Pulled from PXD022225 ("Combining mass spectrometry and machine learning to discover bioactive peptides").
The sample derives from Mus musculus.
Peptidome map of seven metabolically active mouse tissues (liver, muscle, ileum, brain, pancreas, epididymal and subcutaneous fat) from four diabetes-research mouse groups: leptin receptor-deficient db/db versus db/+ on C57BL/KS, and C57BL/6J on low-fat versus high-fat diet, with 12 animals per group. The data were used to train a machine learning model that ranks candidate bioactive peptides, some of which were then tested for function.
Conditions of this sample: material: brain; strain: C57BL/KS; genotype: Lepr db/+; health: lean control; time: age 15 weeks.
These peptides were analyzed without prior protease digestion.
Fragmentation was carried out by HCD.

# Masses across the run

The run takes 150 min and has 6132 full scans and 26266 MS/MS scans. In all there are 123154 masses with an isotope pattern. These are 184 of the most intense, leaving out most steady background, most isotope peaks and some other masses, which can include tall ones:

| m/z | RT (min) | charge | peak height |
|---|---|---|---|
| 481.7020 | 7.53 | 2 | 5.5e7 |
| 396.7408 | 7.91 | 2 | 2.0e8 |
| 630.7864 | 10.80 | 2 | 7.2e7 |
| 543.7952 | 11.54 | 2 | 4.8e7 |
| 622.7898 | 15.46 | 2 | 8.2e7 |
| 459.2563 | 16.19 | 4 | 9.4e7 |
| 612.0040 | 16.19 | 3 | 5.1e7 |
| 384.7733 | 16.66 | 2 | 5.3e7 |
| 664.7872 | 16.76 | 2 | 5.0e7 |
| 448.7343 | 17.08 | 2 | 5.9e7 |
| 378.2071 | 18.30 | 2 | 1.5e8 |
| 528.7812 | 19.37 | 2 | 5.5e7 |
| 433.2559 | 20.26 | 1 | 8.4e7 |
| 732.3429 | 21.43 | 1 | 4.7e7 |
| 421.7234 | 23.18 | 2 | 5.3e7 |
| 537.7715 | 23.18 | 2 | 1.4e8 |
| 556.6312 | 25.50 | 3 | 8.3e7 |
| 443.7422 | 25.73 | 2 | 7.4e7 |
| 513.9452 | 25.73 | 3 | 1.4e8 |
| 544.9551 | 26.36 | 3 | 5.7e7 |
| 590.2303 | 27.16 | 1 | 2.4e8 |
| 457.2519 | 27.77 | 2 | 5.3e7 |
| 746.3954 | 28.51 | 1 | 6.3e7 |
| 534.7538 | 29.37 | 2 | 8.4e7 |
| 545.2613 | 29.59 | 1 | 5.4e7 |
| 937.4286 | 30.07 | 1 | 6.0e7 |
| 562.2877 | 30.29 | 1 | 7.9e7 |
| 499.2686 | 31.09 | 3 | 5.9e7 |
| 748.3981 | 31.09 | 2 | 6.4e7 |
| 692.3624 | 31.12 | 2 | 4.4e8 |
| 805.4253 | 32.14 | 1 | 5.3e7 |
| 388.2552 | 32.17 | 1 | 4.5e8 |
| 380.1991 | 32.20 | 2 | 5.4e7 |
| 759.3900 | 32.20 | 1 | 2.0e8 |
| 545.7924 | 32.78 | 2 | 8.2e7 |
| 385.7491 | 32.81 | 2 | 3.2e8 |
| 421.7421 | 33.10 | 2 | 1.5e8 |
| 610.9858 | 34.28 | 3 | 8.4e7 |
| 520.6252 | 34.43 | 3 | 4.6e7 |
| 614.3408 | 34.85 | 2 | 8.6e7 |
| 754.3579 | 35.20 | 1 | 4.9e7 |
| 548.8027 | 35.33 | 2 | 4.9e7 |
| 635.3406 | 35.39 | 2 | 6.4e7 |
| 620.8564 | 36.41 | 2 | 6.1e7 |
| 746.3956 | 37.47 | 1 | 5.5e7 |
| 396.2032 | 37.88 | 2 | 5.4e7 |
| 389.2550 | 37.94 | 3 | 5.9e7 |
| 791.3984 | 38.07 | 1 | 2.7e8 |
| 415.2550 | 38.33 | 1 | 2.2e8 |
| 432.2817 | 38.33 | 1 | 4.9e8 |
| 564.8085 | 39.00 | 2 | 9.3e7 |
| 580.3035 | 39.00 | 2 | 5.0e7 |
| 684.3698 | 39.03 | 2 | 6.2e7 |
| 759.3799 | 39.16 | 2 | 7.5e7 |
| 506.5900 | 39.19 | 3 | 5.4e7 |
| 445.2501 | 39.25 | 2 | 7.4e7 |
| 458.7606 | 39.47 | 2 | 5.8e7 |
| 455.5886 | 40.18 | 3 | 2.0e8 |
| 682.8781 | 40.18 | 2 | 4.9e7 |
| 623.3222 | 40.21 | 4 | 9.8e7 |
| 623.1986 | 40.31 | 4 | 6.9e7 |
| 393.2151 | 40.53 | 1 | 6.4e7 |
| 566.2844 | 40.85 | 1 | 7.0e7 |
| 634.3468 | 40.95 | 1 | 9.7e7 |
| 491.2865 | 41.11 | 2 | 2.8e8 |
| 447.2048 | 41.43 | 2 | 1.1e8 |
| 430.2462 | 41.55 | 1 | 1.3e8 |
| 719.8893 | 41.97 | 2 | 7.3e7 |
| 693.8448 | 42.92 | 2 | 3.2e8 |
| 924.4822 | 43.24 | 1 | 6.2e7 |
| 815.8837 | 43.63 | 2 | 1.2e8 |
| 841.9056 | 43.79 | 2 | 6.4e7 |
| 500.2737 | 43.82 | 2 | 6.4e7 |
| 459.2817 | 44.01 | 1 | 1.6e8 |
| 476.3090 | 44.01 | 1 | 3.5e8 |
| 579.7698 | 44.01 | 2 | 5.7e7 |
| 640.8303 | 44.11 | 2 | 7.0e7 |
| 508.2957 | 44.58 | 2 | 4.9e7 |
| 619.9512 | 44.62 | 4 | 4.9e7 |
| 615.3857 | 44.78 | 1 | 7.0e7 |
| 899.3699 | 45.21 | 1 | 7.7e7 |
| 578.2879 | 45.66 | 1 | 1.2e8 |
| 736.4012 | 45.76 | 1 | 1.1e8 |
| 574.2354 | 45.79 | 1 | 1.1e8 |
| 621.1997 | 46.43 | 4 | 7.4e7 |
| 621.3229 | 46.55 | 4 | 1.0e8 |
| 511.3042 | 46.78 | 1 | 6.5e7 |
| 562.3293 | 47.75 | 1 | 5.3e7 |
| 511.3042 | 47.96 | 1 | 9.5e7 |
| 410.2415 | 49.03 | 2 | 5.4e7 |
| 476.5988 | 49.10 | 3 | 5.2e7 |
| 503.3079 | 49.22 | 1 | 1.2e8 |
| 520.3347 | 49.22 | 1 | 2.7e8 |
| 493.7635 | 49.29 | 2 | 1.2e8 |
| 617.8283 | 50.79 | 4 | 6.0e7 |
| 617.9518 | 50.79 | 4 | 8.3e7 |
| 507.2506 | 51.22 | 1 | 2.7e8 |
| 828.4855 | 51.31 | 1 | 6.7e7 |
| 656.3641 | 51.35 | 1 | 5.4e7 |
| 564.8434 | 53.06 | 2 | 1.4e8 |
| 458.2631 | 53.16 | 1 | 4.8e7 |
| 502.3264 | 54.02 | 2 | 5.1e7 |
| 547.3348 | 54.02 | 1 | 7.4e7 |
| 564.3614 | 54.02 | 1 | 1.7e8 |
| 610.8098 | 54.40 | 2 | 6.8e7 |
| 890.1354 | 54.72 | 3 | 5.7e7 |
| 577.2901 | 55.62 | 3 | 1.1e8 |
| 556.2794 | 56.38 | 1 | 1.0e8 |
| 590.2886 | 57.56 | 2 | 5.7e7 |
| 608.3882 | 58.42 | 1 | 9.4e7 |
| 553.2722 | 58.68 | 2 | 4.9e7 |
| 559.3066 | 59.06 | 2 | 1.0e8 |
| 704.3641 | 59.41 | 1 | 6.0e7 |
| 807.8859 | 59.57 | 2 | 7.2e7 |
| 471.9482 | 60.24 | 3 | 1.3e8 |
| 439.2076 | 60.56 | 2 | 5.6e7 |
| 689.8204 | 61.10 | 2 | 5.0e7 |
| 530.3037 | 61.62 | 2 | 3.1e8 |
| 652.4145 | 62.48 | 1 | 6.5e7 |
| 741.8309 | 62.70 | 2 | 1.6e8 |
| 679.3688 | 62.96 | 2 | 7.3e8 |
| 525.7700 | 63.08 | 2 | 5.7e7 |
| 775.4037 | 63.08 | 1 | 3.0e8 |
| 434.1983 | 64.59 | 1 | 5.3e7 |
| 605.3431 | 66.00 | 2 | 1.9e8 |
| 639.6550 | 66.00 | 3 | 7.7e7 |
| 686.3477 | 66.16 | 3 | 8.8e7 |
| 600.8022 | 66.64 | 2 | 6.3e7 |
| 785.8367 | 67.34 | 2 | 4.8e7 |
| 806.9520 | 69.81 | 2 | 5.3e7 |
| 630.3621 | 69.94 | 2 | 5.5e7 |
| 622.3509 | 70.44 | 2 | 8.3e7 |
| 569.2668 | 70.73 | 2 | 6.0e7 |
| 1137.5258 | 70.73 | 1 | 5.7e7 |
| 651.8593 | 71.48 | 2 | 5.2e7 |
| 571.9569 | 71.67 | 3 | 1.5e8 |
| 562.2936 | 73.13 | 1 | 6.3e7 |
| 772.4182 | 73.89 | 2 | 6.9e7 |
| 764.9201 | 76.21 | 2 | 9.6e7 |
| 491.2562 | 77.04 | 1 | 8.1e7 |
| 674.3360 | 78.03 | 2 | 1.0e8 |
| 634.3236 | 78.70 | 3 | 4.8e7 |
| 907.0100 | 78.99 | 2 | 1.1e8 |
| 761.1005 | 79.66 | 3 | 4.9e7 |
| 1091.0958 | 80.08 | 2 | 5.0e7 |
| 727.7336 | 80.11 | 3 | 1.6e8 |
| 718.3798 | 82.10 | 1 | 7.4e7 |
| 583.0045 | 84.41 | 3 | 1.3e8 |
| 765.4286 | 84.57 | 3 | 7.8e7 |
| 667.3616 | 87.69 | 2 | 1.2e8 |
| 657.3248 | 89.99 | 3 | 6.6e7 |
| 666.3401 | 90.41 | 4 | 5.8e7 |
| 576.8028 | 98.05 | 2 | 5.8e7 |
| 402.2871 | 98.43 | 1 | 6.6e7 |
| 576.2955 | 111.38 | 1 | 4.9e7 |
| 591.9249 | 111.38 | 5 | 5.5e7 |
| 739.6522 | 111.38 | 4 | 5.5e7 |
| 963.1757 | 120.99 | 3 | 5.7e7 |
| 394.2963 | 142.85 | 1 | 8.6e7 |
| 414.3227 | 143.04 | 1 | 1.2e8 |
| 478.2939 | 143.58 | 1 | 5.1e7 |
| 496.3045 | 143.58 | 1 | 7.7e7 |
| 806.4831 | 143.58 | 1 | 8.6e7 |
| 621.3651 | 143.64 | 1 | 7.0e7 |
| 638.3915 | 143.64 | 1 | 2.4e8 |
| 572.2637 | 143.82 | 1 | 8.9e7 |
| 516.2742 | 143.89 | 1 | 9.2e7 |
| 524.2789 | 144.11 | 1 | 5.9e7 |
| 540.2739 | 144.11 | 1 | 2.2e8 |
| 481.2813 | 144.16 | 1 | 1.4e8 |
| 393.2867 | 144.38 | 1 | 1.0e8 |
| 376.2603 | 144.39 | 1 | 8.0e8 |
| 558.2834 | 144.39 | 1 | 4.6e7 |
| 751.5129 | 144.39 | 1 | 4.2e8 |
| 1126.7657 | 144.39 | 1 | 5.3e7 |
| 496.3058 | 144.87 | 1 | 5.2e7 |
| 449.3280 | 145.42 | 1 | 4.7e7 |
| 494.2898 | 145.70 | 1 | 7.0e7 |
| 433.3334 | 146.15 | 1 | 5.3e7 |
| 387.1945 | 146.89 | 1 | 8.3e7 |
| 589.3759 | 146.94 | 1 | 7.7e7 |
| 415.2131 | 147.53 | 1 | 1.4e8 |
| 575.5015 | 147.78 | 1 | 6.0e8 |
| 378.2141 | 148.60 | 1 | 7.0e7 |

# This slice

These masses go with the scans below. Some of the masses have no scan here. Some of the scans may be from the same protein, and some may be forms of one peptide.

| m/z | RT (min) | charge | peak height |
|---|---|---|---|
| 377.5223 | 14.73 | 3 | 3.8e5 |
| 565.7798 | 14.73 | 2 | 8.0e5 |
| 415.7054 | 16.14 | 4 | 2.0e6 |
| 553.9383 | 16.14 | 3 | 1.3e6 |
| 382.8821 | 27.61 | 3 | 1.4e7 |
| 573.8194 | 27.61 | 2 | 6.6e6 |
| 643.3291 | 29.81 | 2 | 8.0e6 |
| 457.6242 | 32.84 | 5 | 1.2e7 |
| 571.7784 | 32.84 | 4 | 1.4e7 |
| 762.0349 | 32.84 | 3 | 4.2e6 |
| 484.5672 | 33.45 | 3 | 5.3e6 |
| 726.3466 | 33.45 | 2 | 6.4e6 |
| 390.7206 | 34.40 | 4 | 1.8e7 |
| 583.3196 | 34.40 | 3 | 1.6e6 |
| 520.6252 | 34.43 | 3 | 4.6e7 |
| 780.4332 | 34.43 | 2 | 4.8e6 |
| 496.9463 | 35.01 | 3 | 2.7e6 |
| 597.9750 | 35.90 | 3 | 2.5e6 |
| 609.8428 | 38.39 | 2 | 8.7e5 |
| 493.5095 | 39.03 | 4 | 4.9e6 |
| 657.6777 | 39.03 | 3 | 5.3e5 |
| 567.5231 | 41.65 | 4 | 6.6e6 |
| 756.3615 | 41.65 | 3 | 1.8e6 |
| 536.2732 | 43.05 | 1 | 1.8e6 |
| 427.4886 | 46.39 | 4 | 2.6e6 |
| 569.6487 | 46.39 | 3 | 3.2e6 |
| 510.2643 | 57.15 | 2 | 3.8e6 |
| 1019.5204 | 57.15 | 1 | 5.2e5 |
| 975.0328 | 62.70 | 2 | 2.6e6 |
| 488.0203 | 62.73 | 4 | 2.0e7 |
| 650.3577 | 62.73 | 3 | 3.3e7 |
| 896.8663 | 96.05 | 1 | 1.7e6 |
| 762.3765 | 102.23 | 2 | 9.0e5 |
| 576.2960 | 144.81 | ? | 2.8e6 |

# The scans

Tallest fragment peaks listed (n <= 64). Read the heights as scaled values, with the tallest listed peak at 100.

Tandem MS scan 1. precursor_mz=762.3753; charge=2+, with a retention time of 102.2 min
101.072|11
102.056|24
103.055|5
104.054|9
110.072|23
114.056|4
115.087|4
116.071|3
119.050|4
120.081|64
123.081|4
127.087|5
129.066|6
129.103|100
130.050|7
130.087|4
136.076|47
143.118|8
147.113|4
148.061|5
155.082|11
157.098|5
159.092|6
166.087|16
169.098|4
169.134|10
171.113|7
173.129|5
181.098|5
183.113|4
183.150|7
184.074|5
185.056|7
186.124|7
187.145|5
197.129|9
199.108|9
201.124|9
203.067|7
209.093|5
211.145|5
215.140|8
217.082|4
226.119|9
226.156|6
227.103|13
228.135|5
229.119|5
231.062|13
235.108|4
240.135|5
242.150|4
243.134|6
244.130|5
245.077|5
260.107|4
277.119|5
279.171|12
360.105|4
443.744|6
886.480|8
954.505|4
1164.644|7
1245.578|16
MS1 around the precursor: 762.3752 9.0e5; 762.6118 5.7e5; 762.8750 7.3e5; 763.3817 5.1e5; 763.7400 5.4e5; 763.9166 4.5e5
Annotated peaks:
- imm(E), 102.056
- imm(F), 120.081
- y(1), 166.087
- a(2), 203.067
- b(2), 231.062
- y(2), 279.171
- b(3), 360.105
- y(8), 954.505
- y(10), 1164.644
- b(11), 1245.578
Hits: {"DDEPLGRVSFELF": "90%"}
Source protein: Peptidyl-prolyl cis-trans isomerase A (Ppia, P17742)

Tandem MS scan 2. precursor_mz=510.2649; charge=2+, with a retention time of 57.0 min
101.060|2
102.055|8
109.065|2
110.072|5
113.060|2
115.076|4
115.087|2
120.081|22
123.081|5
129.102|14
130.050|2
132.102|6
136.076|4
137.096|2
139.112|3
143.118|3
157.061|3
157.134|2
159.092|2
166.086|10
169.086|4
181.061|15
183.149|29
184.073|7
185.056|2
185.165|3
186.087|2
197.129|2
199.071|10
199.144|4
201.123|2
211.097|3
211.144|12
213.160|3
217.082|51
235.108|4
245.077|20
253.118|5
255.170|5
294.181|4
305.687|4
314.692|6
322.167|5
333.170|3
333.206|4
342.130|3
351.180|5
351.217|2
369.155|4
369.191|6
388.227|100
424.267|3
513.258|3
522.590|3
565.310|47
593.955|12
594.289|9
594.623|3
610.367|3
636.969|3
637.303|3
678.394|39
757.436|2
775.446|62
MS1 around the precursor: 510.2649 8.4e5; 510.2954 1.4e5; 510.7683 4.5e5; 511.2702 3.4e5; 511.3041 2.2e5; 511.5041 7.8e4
Annotated peaks:
- imm(E), 102.055
- imm(F), 120.081
- y(1), 166.086
- int. PL-CO, 183.149
- int. PL, 211.144
- a(2), 217.082
- y(2)-H2O, 235.108
- b(2), 245.077
- y(2), 253.118
- b(3), 342.130
- y(7)^2+, 388.227
- int. PLGR, 424.267
- y(5), 565.310
- int. PLGRVS, 610.367
- y(6), 678.394
- y(7)-H2O, 757.436
- y(7), 775.446
Hits: {"DEPLGRVSF": "99%"}
Source protein: Peptidyl-prolyl cis-trans isomerase A (Ppia, P17742)

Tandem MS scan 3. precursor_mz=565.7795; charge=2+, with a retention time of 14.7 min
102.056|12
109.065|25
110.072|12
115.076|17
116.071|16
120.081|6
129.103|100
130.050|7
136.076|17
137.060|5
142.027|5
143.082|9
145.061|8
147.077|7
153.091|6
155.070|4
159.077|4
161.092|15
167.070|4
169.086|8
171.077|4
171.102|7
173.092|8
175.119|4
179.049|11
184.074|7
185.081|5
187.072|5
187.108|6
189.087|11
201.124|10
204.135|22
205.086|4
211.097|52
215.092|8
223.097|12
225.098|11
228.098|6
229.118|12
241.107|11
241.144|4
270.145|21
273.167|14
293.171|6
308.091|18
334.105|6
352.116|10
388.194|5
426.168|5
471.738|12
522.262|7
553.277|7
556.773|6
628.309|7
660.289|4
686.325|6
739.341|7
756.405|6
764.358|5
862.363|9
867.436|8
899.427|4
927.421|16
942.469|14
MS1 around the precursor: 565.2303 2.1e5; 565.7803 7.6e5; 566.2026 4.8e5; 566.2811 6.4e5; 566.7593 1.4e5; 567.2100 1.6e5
Annotated peaks:
- imm(E), 102.056
- imm(F), 120.081
- imm(Y), 136.076
- a(2), 161.092
- b(2)-H2O, 171.077
- y(2)-NH3, 187.108
- b(2), 189.087
- y(2), 204.135
- b(3)-H2O, 228.098
- y(9)^2+, 471.738
- y(10)^2+, 522.262
- precursor-H2O^2+, 556.773
- y(6), 628.309
- y(7), 756.405
- b(8), 764.358
- y(8)-H2O, 867.436
- a(9), 899.427
- b(9), 927.421
- y(9), 942.469
Hits: {"STGEKGFGYKG": "99%"}
Source protein: Peptidyl-prolyl cis-trans isomerase A (Ppia, P17742)

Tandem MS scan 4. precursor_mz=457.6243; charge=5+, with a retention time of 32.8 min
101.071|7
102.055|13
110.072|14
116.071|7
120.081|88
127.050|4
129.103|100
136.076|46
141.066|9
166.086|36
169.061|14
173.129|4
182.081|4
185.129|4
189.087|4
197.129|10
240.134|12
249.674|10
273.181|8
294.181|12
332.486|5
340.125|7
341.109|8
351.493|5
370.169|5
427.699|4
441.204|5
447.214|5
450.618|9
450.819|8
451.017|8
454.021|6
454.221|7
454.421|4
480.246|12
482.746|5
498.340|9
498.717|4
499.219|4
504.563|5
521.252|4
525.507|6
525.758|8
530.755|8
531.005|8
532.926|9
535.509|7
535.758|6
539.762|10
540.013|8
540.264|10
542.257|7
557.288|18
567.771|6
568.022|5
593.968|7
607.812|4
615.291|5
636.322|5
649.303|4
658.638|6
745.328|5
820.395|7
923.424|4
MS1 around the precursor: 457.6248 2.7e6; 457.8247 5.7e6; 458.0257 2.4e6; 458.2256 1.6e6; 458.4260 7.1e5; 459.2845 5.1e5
Annotated peaks:
- a(1), 101.071
- imm(E), 102.055
- imm(H), 110.072
- imm(F), 120.081
- imm(Y), 136.076
- y(1), 166.086
- b(2)-NH3, 169.061
- y(2), 294.181
- b(4)-H2O, 340.125
- b(4)-NH3, 341.109
- b(8)-H2O^2+, 441.204
- precursor-H2O^5+, 454.021
- precursor-NH3^5+, 454.221
- precursor-NH3^5+ M+1, 454.421
- y(4), 480.246
- b(9)-NH3^2+, 498.717
- b(9)-NH3^2+ M+1, 499.219
- y(10)^2+, 557.288
- y(16)^3+, 593.968
- y(11)^2+, 607.812
- y(12)^2+, 636.322
- b(7)-NH3, 745.328
Hits: {"QGGDFTRHNGTGGRSIYGEKF": "90%"}
Source protein: Peptidyl-prolyl cis-trans isomerase A (Ppia, P17742)

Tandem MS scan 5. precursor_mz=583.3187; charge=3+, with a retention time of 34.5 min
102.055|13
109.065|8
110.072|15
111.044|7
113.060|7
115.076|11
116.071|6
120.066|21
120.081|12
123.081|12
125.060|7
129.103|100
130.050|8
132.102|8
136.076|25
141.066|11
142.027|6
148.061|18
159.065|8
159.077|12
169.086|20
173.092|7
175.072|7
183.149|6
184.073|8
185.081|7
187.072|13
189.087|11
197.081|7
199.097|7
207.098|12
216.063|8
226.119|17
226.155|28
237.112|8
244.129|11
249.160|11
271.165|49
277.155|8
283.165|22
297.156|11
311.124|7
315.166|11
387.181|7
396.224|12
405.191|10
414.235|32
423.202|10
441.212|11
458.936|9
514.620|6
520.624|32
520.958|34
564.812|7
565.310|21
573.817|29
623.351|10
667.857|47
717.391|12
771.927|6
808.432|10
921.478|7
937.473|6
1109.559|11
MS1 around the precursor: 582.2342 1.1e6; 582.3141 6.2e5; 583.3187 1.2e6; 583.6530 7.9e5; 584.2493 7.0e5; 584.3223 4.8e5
Annotated peaks:
- y(1)-H2O, 102.055
- y(1), 120.066
- imm(F), 120.081
- a(2), 159.077
- b(2), 187.072
- y(2)-H2O, 189.087
- y(2), 207.098
- b(3)-H2O, 297.156
- b(3), 315.166
- b(4)-H2O, 396.224
- b(4), 414.235
- y(12)^2+, 667.857
- y(13)^2+, 717.391
- y(7), 808.432
- y(8), 937.473
- y(10), 1109.559
Hits: {"ADKVPKTAENFRALST": "99%"}
Source protein: Peptidyl-prolyl cis-trans isomerase A (Ppia, P17742)

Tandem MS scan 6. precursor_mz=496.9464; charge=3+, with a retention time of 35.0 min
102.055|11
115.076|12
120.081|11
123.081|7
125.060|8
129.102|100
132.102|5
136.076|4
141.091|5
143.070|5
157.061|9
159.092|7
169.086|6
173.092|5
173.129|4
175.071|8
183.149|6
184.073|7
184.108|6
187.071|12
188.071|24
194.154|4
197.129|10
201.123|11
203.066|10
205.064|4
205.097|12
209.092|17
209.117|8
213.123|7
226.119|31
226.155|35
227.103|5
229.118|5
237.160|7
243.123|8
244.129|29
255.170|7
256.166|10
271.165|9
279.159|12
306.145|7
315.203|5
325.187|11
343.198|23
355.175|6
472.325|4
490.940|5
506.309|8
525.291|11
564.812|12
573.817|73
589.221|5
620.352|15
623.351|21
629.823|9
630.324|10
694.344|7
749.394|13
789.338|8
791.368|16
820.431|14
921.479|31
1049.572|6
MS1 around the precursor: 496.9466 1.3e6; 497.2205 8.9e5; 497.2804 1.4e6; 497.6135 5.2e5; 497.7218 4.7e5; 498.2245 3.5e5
Annotated peaks:
- imm(E), 102.055
- imm(F), 120.081
- y(1), 132.102
- b(2)-H2O, 226.119
- b(2)-NH3, 227.103
- b(2), 244.129
- a(3), 315.203
- b(3)-H2O, 325.187
- b(3), 343.198
- precursor-H2O^3+, 490.940
- y(4), 506.309
- y(9)^2+, 525.291
- y(10)-H2O^2+, 564.812
- y(10)^2+, 573.817
- y(5), 620.352
- y(11)^2+, 623.351
- y(6), 749.394
- y(7), 820.431
- y(8), 921.479
- y(9), 1049.572
Hits: {"DKVPKTAENFRAL": "99%"}
Source protein: Peptidyl-prolyl cis-trans isomerase A (Ppia, P17742)

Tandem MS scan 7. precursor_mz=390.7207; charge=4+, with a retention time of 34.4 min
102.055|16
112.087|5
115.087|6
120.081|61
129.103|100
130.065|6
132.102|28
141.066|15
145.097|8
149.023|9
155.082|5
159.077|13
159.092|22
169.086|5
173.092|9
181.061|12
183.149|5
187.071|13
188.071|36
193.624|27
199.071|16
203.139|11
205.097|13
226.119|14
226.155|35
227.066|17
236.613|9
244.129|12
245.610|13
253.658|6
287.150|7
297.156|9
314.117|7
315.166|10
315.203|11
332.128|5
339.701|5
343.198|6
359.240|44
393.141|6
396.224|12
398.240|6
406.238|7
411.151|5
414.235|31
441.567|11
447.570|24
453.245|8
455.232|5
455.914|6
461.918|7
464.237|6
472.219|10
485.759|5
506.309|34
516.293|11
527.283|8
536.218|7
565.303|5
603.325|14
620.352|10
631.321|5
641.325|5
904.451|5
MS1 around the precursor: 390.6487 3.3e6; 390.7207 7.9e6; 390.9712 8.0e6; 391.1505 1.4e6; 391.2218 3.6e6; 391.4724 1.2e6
Relative to scan 6, this peptide measures about 71.04 Da heavier. The peaks in common include that scan's y(1), y(4) and y(5). Moved by the same mass: that scan's b(2) to 315.166 (b(3) here), b(3) to 414.235 (b(4) here).
Annotated peaks:
- imm(E), 102.055
- imm(R-NH3), 112.087
- imm(F), 120.081
- y(1), 132.102
- a(2), 159.077
- b(2), 187.071
- y(2), 203.139
- y(4)^2+, 253.658
- b(3)-H2O, 297.156
- b(3), 315.166
- int. DKV, 343.198
- y(3), 359.240
- b(4)-H2O, 396.224
- int. PKTA, 398.240
- b(8)^2+, 406.238
- b(4), 414.235
- b(12)^3+, 453.245
- y(4), 506.309
- int. PKTAE, 527.283
- y(10)-NH3^2+, 565.303
- y(5)-NH3, 603.325
- y(5), 620.352
- int. PKTAEN, 641.325
- y(8)-NH3, 904.451
Hits: {"ADKVPKTAENFRAL": "99%"}
Source protein: Peptidyl-prolyl cis-trans isomerase A (Ppia, P17742)

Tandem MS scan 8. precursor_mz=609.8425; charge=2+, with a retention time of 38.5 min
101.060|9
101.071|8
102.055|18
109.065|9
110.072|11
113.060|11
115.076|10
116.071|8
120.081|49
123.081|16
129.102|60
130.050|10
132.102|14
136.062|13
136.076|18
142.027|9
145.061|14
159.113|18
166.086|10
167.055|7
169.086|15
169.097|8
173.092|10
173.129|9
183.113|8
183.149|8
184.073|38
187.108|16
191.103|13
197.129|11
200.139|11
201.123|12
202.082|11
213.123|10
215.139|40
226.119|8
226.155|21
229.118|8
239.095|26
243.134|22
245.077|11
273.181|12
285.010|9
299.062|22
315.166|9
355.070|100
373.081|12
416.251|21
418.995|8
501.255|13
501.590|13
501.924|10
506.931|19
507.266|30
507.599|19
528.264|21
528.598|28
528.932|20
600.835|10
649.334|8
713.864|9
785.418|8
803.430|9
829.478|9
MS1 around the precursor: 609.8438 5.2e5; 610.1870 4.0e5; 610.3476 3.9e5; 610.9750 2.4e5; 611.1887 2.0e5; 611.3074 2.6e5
Annotated peaks:
- a(1), 102.055
- imm(F), 120.081
- y(2)-H2O, 173.092
- y(2), 191.103
- a(2), 215.139
- b(2), 243.134
- y(4), 416.251
- precursor-H2O^2+, 600.835
- b(7)-H2O, 785.418
- b(7), 803.430
- y(8), 829.478
Hits: {"ELFADKVPKTA": "55%"}
Source protein: Peptidyl-prolyl cis-trans isomerase A (Ppia, P17742), if the peptide is right

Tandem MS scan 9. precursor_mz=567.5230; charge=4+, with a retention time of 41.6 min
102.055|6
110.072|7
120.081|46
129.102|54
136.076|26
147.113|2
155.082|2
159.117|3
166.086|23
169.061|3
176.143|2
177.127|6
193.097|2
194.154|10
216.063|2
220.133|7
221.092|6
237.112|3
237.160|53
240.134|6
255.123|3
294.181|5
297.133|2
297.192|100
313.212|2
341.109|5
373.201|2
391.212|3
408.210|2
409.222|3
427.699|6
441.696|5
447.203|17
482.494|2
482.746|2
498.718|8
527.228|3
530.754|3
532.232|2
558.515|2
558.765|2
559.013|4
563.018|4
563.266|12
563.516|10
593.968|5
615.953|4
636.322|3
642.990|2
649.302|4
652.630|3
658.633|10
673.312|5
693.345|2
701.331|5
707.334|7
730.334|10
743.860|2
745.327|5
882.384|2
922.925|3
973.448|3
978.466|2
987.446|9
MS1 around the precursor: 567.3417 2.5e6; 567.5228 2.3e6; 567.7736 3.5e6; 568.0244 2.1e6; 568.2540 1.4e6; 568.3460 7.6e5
Relative to scan 4, the neutral mass is about 17.02 Da lighter. Recurring here: scan 4's y(1), y(2), y(12)^2+ and y(16)^3+.
Annotated peaks:
- imm(E), 102.055
- imm(H), 110.072
- imm(F), 120.081
- imm(Y), 136.076
- y(1), 166.086
- b(2), 169.061
- y(2), 294.181
- b(4), 341.109
- int. RHN, 408.210
- b(8)^2+, 441.696
- b(9)^2+, 498.718
- b(10)^2+, 527.228
- precursor-H2O^4+, 563.018
- precursor-NH3^4+, 563.266
- precursor-NH3^4+ M+1, 563.516
- y(16)^3+, 593.968
- y(12)^2+, 636.322
- y(17)^3+, 642.990
- b(19)^3+, 658.633
- y(13)^2+, 693.345
- b(20)^3+, 701.331
- b(7), 745.327
- b(8), 882.384
- b(18)^2+, 922.925
- b(19)^2+, 987.446
Hits: {"[-17.0265]-QGGDFTRHNGTGGRSIYGEKF": "99%"}
Source protein: Peptidyl-prolyl cis-trans isomerase A (Ppia, P17742)

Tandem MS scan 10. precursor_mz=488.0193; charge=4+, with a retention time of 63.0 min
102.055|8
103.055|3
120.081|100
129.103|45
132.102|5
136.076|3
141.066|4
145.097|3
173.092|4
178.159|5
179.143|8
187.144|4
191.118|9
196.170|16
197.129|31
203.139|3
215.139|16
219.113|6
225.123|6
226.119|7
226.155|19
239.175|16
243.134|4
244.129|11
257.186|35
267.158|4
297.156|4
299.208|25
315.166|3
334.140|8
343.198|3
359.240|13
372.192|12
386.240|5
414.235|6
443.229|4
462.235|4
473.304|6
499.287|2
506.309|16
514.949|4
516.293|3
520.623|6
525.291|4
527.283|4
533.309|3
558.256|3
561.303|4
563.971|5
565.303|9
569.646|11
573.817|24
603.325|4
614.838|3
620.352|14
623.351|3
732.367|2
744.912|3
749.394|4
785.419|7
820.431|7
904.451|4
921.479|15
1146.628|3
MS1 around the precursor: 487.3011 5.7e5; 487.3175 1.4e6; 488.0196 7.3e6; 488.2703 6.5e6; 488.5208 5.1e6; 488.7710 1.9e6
Relative to scan 7, this peptide measures about 389.19 Da heavier. The peaks in common include scan 7's y(1), y(2), y(3), y(4) and y(5).
Annotated peaks:
- a(1), 102.055
- imm(F), 120.081
- y(1), 132.102
- int. TA-CO, 145.097
- int. TA, 173.092
- int. FA-CO, 191.118
- int. VP, 197.129
- y(2), 203.139
- a(2), 215.139
- int. FA, 219.113
- b(2)-H2O, 225.123
- int. PK, 226.155
- b(2), 243.134
- int. DK, 244.129
- int. ADK, 315.166
- int. FAD, 334.140
- int. DKV, 343.198
- y(3), 359.240
- b(3)-H2O, 372.192
- int. ADKV, 414.235
- b(4)-H2O, 443.229
- int. FADK, 462.235
- y(4), 506.309
- y(14)^3+, 520.623
- y(9)^2+, 525.291
- int. PKTAE, 527.283
- b(5)-H2O, 558.256
- y(10)-NH3^2+, 565.303
- y(15)^3+, 569.646
- y(10)^2+, 573.817
- y(5)-NH3, 603.325
- y(11)-NH3^2+, 614.838
- y(5), 620.352
- y(11)^2+, 623.351
- y(6)-NH3, 732.367
- y(13)^2+, 744.912
- y(6), 749.394
- b(7)-H2O, 785.419
- y(7), 820.431
- y(8)-NH3, 904.451
- y(8), 921.479
- y(10), 1146.628
Hits: {"ELFADKVPKTAENFRAL": "99%"}
Source protein: Peptidyl-prolyl cis-trans isomerase A (Ppia, P17742)

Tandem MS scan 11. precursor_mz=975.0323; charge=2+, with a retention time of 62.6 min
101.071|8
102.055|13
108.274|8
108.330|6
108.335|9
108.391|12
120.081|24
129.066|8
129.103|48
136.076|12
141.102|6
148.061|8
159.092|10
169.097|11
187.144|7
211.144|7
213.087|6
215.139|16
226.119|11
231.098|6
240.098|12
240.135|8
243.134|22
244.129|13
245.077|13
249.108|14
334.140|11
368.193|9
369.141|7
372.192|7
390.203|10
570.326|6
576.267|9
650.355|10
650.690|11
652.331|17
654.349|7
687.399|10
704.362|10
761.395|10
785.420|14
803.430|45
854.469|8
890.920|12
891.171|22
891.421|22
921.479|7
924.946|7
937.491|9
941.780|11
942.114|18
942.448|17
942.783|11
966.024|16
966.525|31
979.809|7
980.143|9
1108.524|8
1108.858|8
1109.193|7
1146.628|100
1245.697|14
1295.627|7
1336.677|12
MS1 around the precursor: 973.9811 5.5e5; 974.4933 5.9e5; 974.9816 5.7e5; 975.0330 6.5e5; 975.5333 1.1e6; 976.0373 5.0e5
The same neutral mass as scan 10, at another charge and at about the same time. Recurring here: scan 10's b(2), y(8) and y(10).
Annotated peaks:
- a(1), 102.055
- imm(F), 120.081
- a(2), 215.139
- b(2), 243.134
- int. FAD, 334.140
- b(3)-H2O, 372.192
- b(3), 390.203
- b(5), 576.267
- y(12)^2+, 687.399
- b(6), 704.362
- b(7)-H2O, 785.420
- b(7), 803.430
- y(8), 921.479
- precursor-H2O^2+, 966.024
- precursor-NH3^2+, 966.525
- y(10), 1146.628
- y(11), 1245.697
Hits: {"ELFADKVPKTAENFRAL": "90%"}
Source protein: Peptidyl-prolyl cis-trans isomerase A (Ppia, P17742)

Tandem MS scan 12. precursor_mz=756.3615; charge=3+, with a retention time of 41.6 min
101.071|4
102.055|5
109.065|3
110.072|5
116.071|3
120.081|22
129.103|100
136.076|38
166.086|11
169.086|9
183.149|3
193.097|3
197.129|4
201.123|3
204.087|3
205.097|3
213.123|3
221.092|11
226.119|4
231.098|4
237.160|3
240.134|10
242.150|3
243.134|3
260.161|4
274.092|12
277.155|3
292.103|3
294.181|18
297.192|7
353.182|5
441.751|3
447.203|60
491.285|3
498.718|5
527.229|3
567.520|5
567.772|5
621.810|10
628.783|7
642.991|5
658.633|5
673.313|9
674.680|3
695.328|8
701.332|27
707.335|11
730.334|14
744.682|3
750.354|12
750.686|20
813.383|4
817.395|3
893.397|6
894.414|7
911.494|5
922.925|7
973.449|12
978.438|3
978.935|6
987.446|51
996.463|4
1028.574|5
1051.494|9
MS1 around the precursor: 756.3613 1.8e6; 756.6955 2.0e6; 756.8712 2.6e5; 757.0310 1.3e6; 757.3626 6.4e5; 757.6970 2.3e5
The same neutral mass as scan 9, in a different charge state and at about the same time. Recurring here: that scan's b(9)^2+, b(10)^2+, b(18)^2+, b(19)^2+, y(1) and y(2).
Annotated peaks:
- imm(Q), 101.071
- imm(E), 102.055
- imm(H), 110.072
- imm(F), 120.081
- imm(Y), 136.076
- y(1), 166.086
- y(2)-NH3, 277.155
- y(2), 294.181
- b(9)^2+, 498.718
- b(10)^2+, 527.229
- precursor-H2O^3+, 750.354
- precursor-NH3^3+, 750.686
- b(17)^2+, 894.414
- b(18)^2+, 922.925
- b(19)-H2O^2+, 978.438
- b(19)-NH3^2+, 978.935
- b(19)^2+, 987.446
- b(20)^2+, 1051.494
Hits: {"[-17.0265]-QGGDFTRHNGTGGRSIYGEKF": "90%"}
Source protein: Peptidyl-prolyl cis-trans isomerase A (Ppia, P17742)

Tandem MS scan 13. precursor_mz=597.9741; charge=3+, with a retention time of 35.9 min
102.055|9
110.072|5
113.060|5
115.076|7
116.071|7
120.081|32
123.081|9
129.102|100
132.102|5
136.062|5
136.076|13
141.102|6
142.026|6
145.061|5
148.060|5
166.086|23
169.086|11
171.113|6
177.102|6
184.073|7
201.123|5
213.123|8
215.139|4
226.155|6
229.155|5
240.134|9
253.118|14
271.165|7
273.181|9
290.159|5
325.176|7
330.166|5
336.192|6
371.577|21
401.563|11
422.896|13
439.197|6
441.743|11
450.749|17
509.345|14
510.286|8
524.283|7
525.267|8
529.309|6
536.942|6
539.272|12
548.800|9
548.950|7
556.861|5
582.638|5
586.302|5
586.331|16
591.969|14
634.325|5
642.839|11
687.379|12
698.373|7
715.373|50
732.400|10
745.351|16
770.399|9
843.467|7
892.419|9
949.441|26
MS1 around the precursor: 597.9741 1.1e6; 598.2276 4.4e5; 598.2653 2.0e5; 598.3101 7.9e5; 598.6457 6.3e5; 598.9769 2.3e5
Annotated peaks:
- imm(E), 102.055
- imm(F), 120.081
- imm(Y), 136.076
- int. GS, 145.061
- y(1), 166.086
- int. LS, 201.123
- y(2), 253.118
- b(9)-H2O^2+, 441.743
- b(9)^2+, 450.749
- b(10)^2+, 524.283
- y(5), 525.267
- b(5), 529.309
- y(10)^2+, 539.272
- b(6), 586.331
- precursor-H2O^3+, 591.969
- b(12)^2+, 634.325
- a(7), 687.379
- b(13)^2+, 698.373
- b(7), 715.373
- y(7), 745.351
- b(15)^2+, 770.399
- b(8), 843.467
- y(8), 892.419
- y(9), 949.441
Hits: {"RALSTGEKGFGYKGSSF": "99%"}
Source protein: Peptidyl-prolyl cis-trans isomerase A (Ppia, P17742)

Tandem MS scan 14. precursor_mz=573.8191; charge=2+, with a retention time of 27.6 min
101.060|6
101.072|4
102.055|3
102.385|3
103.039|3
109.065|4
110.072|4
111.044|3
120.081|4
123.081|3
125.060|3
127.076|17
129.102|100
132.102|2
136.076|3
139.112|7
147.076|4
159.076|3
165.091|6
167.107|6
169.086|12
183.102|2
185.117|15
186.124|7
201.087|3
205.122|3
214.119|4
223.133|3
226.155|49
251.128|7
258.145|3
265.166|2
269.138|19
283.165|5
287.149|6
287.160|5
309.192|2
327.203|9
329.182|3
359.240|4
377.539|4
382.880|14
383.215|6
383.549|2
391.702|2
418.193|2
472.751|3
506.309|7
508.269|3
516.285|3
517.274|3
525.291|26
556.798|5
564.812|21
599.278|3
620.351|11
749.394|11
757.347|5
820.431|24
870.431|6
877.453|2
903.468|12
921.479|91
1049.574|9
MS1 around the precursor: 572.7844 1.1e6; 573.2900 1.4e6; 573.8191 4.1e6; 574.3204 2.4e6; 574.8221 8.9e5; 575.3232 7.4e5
Relative to scan 6, the neutral mass is about 342.19 Da lighter. Recurring here: that scan's y(1), y(4), y(5), y(6), y(7), y(8), y(9) and y(9)^2+.
Annotated peaks:
- imm(E), 102.055
- imm(F), 120.081
- y(1), 132.102
- int. AE, 201.087
- b(2), 226.155
- b(3)-H2O, 309.192
- b(3), 327.203
- y(3), 359.240
- b(8)^2+, 472.751
- y(4), 506.309
- b(9)^2+, 508.269
- y(9)-H2O^2+, 516.285
- y(9)^2+, 525.291
- precursor-H2O^2+, 564.812
- y(5), 620.351
- y(6), 749.394
- y(7), 820.431
- y(8)-H2O, 903.468
- y(8), 921.479
- y(9), 1049.574
Hits: {"PKTAENFRAL": "99%"}
Source protein: Peptidyl-prolyl cis-trans isomerase A (Ppia, P17742) (or a close relative)

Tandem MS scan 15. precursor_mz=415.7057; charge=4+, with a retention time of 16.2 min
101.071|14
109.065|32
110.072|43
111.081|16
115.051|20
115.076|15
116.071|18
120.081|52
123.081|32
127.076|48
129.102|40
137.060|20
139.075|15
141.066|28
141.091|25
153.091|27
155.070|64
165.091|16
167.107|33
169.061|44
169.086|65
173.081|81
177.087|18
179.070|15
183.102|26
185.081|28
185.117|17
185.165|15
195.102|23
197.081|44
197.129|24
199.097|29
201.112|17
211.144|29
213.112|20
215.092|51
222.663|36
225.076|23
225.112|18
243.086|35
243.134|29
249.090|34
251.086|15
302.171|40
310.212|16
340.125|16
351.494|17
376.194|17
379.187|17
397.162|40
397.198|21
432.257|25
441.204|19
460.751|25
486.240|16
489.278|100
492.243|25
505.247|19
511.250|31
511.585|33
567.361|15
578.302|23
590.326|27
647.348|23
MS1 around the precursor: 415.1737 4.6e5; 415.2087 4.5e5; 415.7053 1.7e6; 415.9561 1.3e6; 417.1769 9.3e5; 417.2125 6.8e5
Annotated peaks:
- a(1), 101.071
- imm(H), 110.072
- imm(F), 120.081
- b(2)-NH3, 169.061
- b(4)-H2O, 340.125
- y(4), 432.257
- b(8)-H2O^2+, 441.204
- y(5), 489.278
- y(14)^3+, 492.243
- y(15)^3+, 511.250
- y(15)^3+ M+1, 511.585
- y(11)^2+, 578.302
- y(6), 590.326
- y(7), 647.348
Hits: {"QGGDFTRHNGTGGRSI": "90%"}
Source protein: Peptidyl-prolyl cis-trans isomerase A (Ppia, P17742)

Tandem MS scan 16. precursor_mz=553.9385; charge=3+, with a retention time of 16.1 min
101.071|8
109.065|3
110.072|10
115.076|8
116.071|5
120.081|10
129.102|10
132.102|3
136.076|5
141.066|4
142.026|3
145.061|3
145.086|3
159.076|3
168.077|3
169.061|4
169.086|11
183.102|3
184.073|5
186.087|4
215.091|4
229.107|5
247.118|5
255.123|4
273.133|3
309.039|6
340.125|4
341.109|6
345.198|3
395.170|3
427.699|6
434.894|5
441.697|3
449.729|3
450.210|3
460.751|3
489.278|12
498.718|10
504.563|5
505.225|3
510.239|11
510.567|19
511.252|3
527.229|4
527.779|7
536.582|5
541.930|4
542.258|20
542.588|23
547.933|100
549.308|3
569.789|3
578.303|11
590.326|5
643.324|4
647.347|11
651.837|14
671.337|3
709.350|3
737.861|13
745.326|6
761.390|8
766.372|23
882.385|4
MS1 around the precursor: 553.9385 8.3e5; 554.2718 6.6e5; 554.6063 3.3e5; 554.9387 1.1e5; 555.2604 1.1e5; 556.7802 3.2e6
The same neutral mass as scan 15, in a different charge state and at about the same time. Recurring here: that scan's y(5), y(6), y(7), y(11)^2+ and y(15)^3+.
Annotated peaks:
- a(1), 101.071
- imm(H), 110.072
- imm(F), 120.081
- y(1), 132.102
- int. GT-H2O, 141.066
- int. GT, 159.076
- b(2)-H2O, 168.077
- b(2)-NH3, 169.061
- b(2), 186.087
- b(4)-H2O, 340.125
- b(4)-NH3, 341.109
- b(8)-NH3^2+, 441.697
- y(9)^2+, 449.729
- b(8)^2+, 450.210
- y(5), 489.278
- b(9)-NH3^2+, 498.718
- y(15)^3+, 511.252
- b(10)-NH3^2+, 527.229
- y(10)^2+, 527.779
- precursor-H2O^3+, 547.933
- y(11)-NH3^2+, 569.789
- y(11)^2+, 578.303
- y(6), 590.326
- y(12)-NH3^2+, 643.324
- y(7), 647.347
- y(12)^2+, 651.837
- y(13)^2+, 709.350
- y(14)^2+, 737.861
- b(7)-NH3, 745.326
- y(8), 761.390
- y(15)^2+, 766.372
- b(8)-NH3, 882.385
Hits: {"QGGDFTRHNGTGGRSI": "99%"}
Source protein: Peptidyl-prolyl cis-trans isomerase A (Ppia, P17742)

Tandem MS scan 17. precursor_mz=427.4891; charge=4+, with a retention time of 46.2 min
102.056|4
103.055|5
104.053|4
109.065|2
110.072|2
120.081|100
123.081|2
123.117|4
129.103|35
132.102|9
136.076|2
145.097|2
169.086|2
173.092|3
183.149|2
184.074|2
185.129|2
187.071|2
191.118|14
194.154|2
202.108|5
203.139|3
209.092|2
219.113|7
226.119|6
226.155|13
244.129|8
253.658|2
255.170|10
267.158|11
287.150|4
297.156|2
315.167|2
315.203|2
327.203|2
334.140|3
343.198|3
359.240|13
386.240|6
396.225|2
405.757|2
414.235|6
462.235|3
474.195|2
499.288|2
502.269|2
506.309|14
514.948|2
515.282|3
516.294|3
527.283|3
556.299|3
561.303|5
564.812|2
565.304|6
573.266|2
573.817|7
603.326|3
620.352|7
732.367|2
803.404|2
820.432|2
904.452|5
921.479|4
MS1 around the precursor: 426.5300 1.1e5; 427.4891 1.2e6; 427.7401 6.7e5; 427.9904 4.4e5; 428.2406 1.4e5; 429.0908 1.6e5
Compared with scan 7, this peptide measures about 147.07 Da heavier. Recurring here: scan 7's y(1), y(2), y(3), y(4), y(4)^2+ and y(5). Moved by the same mass, divided by the ion's charge: scan 7's b(2) to 334.140 (b(3) here), b(3) to 462.235 (b(4) here), b(4) to 561.303 (b(5) here), b(12)^3+ to 502.269 (b(13)^3+ here).
Annotated peaks:
- imm(E), 102.056
- imm(F), 120.081
- y(1), 132.102
- int. TA-CO, 145.097
- int. TA, 173.092
- y(2)-H2O, 185.129
- int. AD, 187.071
- a(2), 191.118
- y(2), 203.139
- b(2), 219.113
- int. PK, 226.155
- int. DK, 244.129
- y(4)^2+, 253.658
- int. ADK, 315.167
- int. PKT, 327.203
- b(3), 334.140
- int. DKV, 343.198
- y(3), 359.240
- int. ADKV, 414.235
- b(4), 462.235
- b(13)^3+, 502.269
- y(4), 506.309
- int. PKTAE, 527.283
- b(5), 561.303
- y(10)-H2O^2+, 564.812
- y(10)-NH3^2+, 565.304
- y(10)^2+, 573.817
- y(5)-NH3, 603.326
- y(5), 620.352
- y(6)-NH3, 732.367
- y(7)-NH3, 803.404
- y(7), 820.432
- y(8)-NH3, 904.452
- y(8), 921.479
Hits: {"FADKVPKTAENFRAL": "99%"}
Source protein: Peptidyl-prolyl cis-trans isomerase A (Ppia, P17742)

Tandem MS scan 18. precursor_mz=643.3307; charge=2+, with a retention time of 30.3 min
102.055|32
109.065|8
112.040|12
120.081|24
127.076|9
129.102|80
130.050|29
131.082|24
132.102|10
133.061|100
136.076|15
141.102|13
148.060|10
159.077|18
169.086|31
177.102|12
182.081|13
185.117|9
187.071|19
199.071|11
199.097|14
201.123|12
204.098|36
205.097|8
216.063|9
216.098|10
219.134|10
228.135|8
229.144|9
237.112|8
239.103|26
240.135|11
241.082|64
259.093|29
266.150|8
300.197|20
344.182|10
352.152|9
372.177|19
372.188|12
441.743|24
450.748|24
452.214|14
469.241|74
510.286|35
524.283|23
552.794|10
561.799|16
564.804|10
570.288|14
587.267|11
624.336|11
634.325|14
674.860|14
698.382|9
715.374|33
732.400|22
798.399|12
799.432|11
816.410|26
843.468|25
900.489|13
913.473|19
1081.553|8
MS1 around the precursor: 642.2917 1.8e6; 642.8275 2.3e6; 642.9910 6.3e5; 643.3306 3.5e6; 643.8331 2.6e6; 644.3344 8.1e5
Compared with scan 13, this peptide measures about 506.25 Da lighter. Shared peaks include that scan's b(7), b(8), b(9)^2+ and b(10)^2+. Moved by the same mass: that scan's y(7) to 239.103 (y(2) here).
Annotated peaks:
- imm(E), 102.055
- imm(F), 120.081
- imm(Y), 136.076
- y(1), 182.081
- y(2), 239.103
- b(9)-H2O^2+, 441.743
- b(9)^2+, 450.748
- b(10)^2+, 524.283
- b(11)^2+, 552.794
- precursor-H2O^2+, 634.325
- b(7), 715.374
- b(8), 843.468
- b(9), 900.489
Hits: {"RALSTGEKGFGY": "90%"}
Source protein: Peptidyl-prolyl cis-trans isomerase A (Ppia, P17742)

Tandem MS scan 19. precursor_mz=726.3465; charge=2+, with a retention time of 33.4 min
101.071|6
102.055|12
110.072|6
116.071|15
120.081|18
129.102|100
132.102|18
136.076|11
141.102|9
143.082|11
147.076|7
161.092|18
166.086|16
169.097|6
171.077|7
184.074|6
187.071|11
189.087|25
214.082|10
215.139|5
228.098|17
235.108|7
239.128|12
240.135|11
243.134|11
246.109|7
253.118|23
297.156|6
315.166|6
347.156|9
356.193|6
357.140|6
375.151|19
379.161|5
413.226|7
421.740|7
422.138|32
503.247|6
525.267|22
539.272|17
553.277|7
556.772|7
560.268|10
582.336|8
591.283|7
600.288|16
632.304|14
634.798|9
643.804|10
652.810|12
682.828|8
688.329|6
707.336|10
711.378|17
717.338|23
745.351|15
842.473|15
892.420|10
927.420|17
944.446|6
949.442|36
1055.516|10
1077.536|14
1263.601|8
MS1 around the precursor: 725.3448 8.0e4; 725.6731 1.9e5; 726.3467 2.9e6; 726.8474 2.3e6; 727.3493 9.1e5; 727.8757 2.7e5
Compared with scan 3, this peptide measures about 321.13 Da heavier. Recurring here: scan 3's b(2) and b(9). Shifted by that mass, divided by the ion's charge: that scan's y(2) to 525.267 (y(5) here), y(6) to 949.442 (y(9) here), y(7) to 1077.536 (y(10) here), y(9) to 1263.601 (y(12) here), y(9)^2+ to 632.304 (y(12)^2+ here).
Annotated peaks:
- imm(E), 102.055
- imm(F), 120.081
- imm(Y), 136.076
- a(2), 161.092
- y(1), 166.086
- b(2)-H2O, 171.077
- int. GE, 187.071
- b(2), 189.087
- b(3)-H2O, 228.098
- y(2)-H2O, 235.108
- b(3), 246.109
- y(2), 253.118
- int. GEK-H2O, 297.156
- int. GEK, 315.166
- a(4), 347.156
- b(4)-H2O, 357.140
- b(4), 375.151
- y(4)-H2O, 379.161
- b(5), 503.247
- y(5), 525.267
- y(10)^2+, 539.272
- b(11)^2+, 556.772
- b(6), 560.268
- b(12)-H2O^2+, 591.283
- b(12)^2+, 600.288
- y(12)^2+, 632.304
- b(13)-H2O^2+, 634.798
- b(13)^2+, 643.804
- y(13)^2+, 682.828
- y(6), 688.329
- b(7), 707.336
- precursor-H2O^2+, 717.338
- y(7), 745.351
- y(8), 892.420
- b(9), 927.420
- y(9), 949.442
- b(10), 1055.516
- y(10), 1077.536
- y(12), 1263.601
Hits: {"STGEKGFGYKGSSF": "99%"}
Source protein: Peptidyl-prolyl cis-trans isomerase A (Ppia, P17742)

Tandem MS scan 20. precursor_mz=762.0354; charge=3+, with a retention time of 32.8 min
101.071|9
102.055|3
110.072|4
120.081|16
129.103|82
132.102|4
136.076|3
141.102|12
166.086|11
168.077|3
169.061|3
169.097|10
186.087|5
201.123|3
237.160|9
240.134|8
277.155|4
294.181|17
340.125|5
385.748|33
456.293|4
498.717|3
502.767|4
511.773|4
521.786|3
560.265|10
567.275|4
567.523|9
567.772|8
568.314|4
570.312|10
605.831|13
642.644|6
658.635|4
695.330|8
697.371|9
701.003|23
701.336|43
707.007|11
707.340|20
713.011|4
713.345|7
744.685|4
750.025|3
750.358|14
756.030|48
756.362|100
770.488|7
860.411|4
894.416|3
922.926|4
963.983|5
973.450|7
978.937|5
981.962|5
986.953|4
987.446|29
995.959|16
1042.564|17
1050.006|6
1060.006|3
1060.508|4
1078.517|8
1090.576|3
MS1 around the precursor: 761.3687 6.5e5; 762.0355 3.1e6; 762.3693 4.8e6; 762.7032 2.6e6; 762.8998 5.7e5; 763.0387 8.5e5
Compared with scan 9, the neutral mass is about 17.02 Da heavier. Recurring here: scan 9's y(1) and y(2). Shifted by that mass, divided by the ion's charge: that scan's b(2) to 186.087, b(19)^2+ to 995.959.
Annotated peaks:
- a(1), 101.071
- imm(E), 102.055
- imm(H), 110.072
- imm(F), 120.081
- imm(Y), 136.076
- y(1), 166.086
- b(2)-H2O, 168.077
- b(2)-NH3, 169.061
- b(2), 186.087
- int. SI, 201.123
- y(2)-NH3, 277.155
- y(2), 294.181
- b(4)-H2O, 340.125
- b(9)-NH3^2+, 498.717
- precursor-H2O^3+, 756.030
- precursor-NH3^3+, 756.362
- b(17)-NH3^2+, 894.416
- b(18)-NH3^2+, 922.926
- y(17)^2+, 963.983
- b(19)-H2O^2+, 986.953
- b(19)-NH3^2+, 987.446
- b(19)^2+, 995.959
- y(19)^2+, 1050.006
- b(20)^2+, 1060.006
- b(20)^2+ M+1, 1060.508
- y(20)^2+, 1078.517
Hits: {"QGGDFTRHNGTGGRSIYGEKF": "90%"}
Source protein: Peptidyl-prolyl cis-trans isomerase A (Ppia, P17742)

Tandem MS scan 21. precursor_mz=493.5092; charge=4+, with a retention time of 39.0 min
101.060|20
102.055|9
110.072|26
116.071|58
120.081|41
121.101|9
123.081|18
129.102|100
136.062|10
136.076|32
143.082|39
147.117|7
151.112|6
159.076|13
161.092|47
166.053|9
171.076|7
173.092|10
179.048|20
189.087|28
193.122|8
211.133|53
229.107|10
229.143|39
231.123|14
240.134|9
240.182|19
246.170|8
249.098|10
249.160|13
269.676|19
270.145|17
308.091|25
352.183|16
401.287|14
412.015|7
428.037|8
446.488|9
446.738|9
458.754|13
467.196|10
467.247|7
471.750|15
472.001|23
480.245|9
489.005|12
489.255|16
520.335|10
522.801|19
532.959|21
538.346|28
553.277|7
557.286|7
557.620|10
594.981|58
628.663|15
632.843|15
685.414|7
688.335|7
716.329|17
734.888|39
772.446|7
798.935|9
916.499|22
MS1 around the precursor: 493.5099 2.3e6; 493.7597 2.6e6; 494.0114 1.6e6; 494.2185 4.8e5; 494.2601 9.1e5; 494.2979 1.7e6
Compared with scan 19, the neutral mass is about 519.33 Da heavier. The peaks in common include that scan's b(2). Shifted by that mass, divided by the ion's charge: scan 19's y(1) to 685.414 (y(5) here), y(2) to 772.446 (y(6) here), y(10)^2+ to 798.935 (y(14)^2+ here).
Annotated peaks:
- imm(E), 102.055
- imm(H), 110.072
- imm(F), 120.081
- imm(Y), 136.076
- int. TG, 159.076
- a(2), 161.092
- b(2)-H2O, 171.076
- b(2), 189.087
- y(5)^3+, 229.143
- y(4)^2+, 269.676
- y(3), 401.287
- y(16)^4+, 446.488
- y(16)^4+ M+1, 446.738
- y(8)^2+, 458.754
- y(17)^4+, 471.750
- y(17)^4+ M+1, 472.001
- precursor-H2O^4+, 489.005
- precursor-NH3^4+, 489.255
- y(4)-H2O, 520.335
- y(9)^2+, 522.801
- y(14)^3+, 532.959
- y(4), 538.346
- y(16)^3+, 594.981
- y(17)^3+, 628.663
- y(11)^2+, 632.843
- y(5), 685.414
- y(13)^2+, 734.888
- y(6), 772.446
- y(14)^2+, 798.935
- y(8), 916.499
Hits: {"STGEKGFGYKGSSFHRII": "99%"}
Source protein: Peptidyl-prolyl cis-trans isomerase A (Ppia, P17742)

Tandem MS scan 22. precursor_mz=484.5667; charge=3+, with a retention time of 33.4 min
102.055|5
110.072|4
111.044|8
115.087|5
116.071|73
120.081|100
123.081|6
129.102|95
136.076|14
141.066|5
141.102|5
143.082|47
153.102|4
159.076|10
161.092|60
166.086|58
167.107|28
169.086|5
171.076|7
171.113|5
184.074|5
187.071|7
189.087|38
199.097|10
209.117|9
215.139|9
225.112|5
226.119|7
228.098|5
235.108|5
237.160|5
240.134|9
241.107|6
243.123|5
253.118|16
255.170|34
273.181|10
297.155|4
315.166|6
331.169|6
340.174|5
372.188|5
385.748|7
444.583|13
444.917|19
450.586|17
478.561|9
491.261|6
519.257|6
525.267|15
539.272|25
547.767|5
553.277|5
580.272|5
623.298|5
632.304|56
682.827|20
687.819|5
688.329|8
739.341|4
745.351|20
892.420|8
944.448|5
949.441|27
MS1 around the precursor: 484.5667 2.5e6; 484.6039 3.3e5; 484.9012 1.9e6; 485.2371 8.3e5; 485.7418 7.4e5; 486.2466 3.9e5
The same neutral mass as scan 19, in a different charge state and at about the same time. Recurring here: that scan's y(5), y(6), y(7), y(8), y(9), y(10)^2+, y(12)^2+ and y(13)^2+.
Annotated peaks:
- imm(E), 102.055
- imm(F), 120.081
- imm(Y), 136.076
- int. TG-H2O, 141.066
- int. TG, 159.076
- a(2), 161.092
- y(1), 166.086
- b(2)-H2O, 171.076
- int. GE, 187.071
- b(2), 189.087
- b(3)-H2O, 228.098
- y(2)-H2O, 235.108
- b(5)-H2O^2+, 243.123
- y(2), 253.118
- int. GEK-H2O, 297.155
- int. GEK, 315.166
- int. GEKG, 372.188
- precursor-H2O^3+, 478.561
- b(10)-H2O^2+, 519.257
- y(5), 525.267
- y(10)^2+, 539.272
- b(11)-H2O^2+, 547.767
- y(12)-H2O^2+, 623.298
- y(12)^2+, 632.304
- y(13)^2+, 682.827
- y(6), 688.329
- y(7), 745.351
- y(8), 892.420
- y(9), 949.441
Hits: {"STGEKGFGYKGSSF": "99%"}
Source protein: Peptidyl-prolyl cis-trans isomerase A (Ppia, P17742)

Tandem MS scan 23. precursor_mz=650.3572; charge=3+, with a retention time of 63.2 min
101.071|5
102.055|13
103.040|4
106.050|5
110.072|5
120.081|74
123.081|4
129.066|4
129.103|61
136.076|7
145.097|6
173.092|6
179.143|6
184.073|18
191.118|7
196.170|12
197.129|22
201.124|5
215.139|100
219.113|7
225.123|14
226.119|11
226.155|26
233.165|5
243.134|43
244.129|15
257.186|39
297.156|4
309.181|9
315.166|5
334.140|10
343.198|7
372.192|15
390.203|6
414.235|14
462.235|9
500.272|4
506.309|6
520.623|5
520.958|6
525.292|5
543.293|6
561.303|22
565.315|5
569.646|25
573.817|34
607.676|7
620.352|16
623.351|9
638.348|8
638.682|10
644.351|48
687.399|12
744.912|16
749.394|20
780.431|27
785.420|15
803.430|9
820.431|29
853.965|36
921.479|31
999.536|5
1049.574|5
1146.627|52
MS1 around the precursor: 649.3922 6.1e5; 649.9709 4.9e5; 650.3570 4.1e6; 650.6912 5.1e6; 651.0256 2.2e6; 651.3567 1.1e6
The same neutral mass as scan 11, at another charge. Recurring here: scan 11's b(2), b(3), b(7), y(8), y(10) and y(12)^2+.
Annotated peaks:
- a(1), 102.055
- imm(F), 120.081
- int. TA-CO, 145.097
- int. TA, 173.092
- int. FA-CO, 191.118
- int. VP, 197.129
- a(2), 215.139
- int. FA, 219.113
- b(2)-H2O, 225.123
- int. PK, 226.155
- b(2), 243.134
- int. DK, 244.129
- int. ADK, 315.166
- int. FAD, 334.140
- int. DKV, 343.198
- b(3)-H2O, 372.192
- b(3), 390.203
- int. ADKV, 414.235
- int. FADK, 462.235
- y(4), 506.309
- y(14)^3+, 520.623
- y(14)^3+ M+1, 520.958
- y(9)^2+, 525.292
- b(10)^2+, 565.315
- y(15)^3+, 569.646
- y(10)^2+, 573.817
- y(5), 620.352
- y(11)^2+, 623.351
- precursor-H2O^3+, 644.351
- y(12)^2+, 687.399
- y(13)^2+, 744.912
- y(6), 749.394
- y(14)^2+, 780.431
- b(7)-H2O, 785.420
- b(7), 803.430
- y(7), 820.431
- y(15)^2+, 853.965
- y(8), 921.479
- y(9), 1049.574
- y(10), 1146.627
Hits: {"ELFADKVPKTAENFRAL": "99%"}
Source protein: Peptidyl-prolyl cis-trans isomerase A (Ppia, P17742)

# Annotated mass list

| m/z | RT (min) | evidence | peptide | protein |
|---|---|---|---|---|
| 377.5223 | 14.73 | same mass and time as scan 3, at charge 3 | STGEKGFGYKG | Ppia |
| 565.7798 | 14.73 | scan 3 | STGEKGFGYKG | Ppia |
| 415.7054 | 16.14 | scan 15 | QGGDFTRHNGTGGRSI | Ppia |
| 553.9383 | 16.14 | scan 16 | QGGDFTRHNGTGGRSI | Ppia |
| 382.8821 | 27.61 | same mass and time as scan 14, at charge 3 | PKTAENFRAL | Ppia (or a close relative) |
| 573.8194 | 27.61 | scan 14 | PKTAENFRAL | Ppia (or a close relative) |
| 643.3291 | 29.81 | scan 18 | RALSTGEKGFGY | Ppia |
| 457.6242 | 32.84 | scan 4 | QGGDFTRHNGTGGRSIYGEKF | Ppia |
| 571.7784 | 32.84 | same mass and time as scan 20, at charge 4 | QGGDFTRHNGTGGRSIYGEKF | Ppia |
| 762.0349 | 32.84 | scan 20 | QGGDFTRHNGTGGRSIYGEKF | Ppia |
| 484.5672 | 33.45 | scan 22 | STGEKGFGYKGSSF | Ppia |
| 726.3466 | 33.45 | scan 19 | STGEKGFGYKGSSF | Ppia |
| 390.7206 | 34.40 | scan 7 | ADKVPKTAENFRAL | Ppia |
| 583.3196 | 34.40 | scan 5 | ADKVPKTAENFRALST | Ppia |
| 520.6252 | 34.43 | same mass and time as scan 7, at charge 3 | ADKVPKTAENFRAL | Ppia |
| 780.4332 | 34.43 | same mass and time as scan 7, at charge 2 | ADKVPKTAENFRAL | Ppia |
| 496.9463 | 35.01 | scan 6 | DKVPKTAENFRAL | Ppia |
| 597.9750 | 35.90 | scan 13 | RALSTGEKGFGYKGSSF | Ppia |
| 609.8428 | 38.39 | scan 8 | ELFADKVPKTA (uncertain) | Ppia, if the peptide is right |
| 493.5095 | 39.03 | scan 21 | STGEKGFGYKGSSFHRII | Ppia |
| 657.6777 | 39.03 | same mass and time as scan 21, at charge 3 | STGEKGFGYKGSSFHRII | Ppia |
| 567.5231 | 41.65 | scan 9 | [-17.0265]-QGGDFTRHNGTGGRSIYGEKF | Ppia |
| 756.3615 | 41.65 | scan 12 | [-17.0265]-QGGDFTRHNGTGGRSIYGEKF | Ppia |
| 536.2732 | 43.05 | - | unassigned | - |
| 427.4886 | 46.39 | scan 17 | FADKVPKTAENFRAL | Ppia |
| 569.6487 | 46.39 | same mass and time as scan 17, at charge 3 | FADKVPKTAENFRAL | Ppia |
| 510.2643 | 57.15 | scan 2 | DEPLGRVSF | Ppia |
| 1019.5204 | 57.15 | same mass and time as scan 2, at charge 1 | DEPLGRVSF | Ppia |
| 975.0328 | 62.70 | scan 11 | ELFADKVPKTAENFRAL | Ppia |
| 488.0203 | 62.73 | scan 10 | ELFADKVPKTAENFRAL | Ppia |
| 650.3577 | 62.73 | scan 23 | ELFADKVPKTAENFRAL | Ppia |
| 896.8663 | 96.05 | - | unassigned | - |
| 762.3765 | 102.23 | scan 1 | DDEPLGRVSFELF | Ppia |
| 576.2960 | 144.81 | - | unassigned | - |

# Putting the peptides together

- Scans 1, 2, 3, 4, 5, 6, 7, 9, 10, 11, 12, 13, 14, 15, 16, 17, 18, 19, 20, 21, 22 and 23: 15 peptides of Peptidyl-prolyl cis-trans isomerase A (Ppia, P17742). These scans cover residues 13-57 and 63-83 of its 164 residues. 1 of the peptides could also come from a close relative. Scan 8 may belong here too.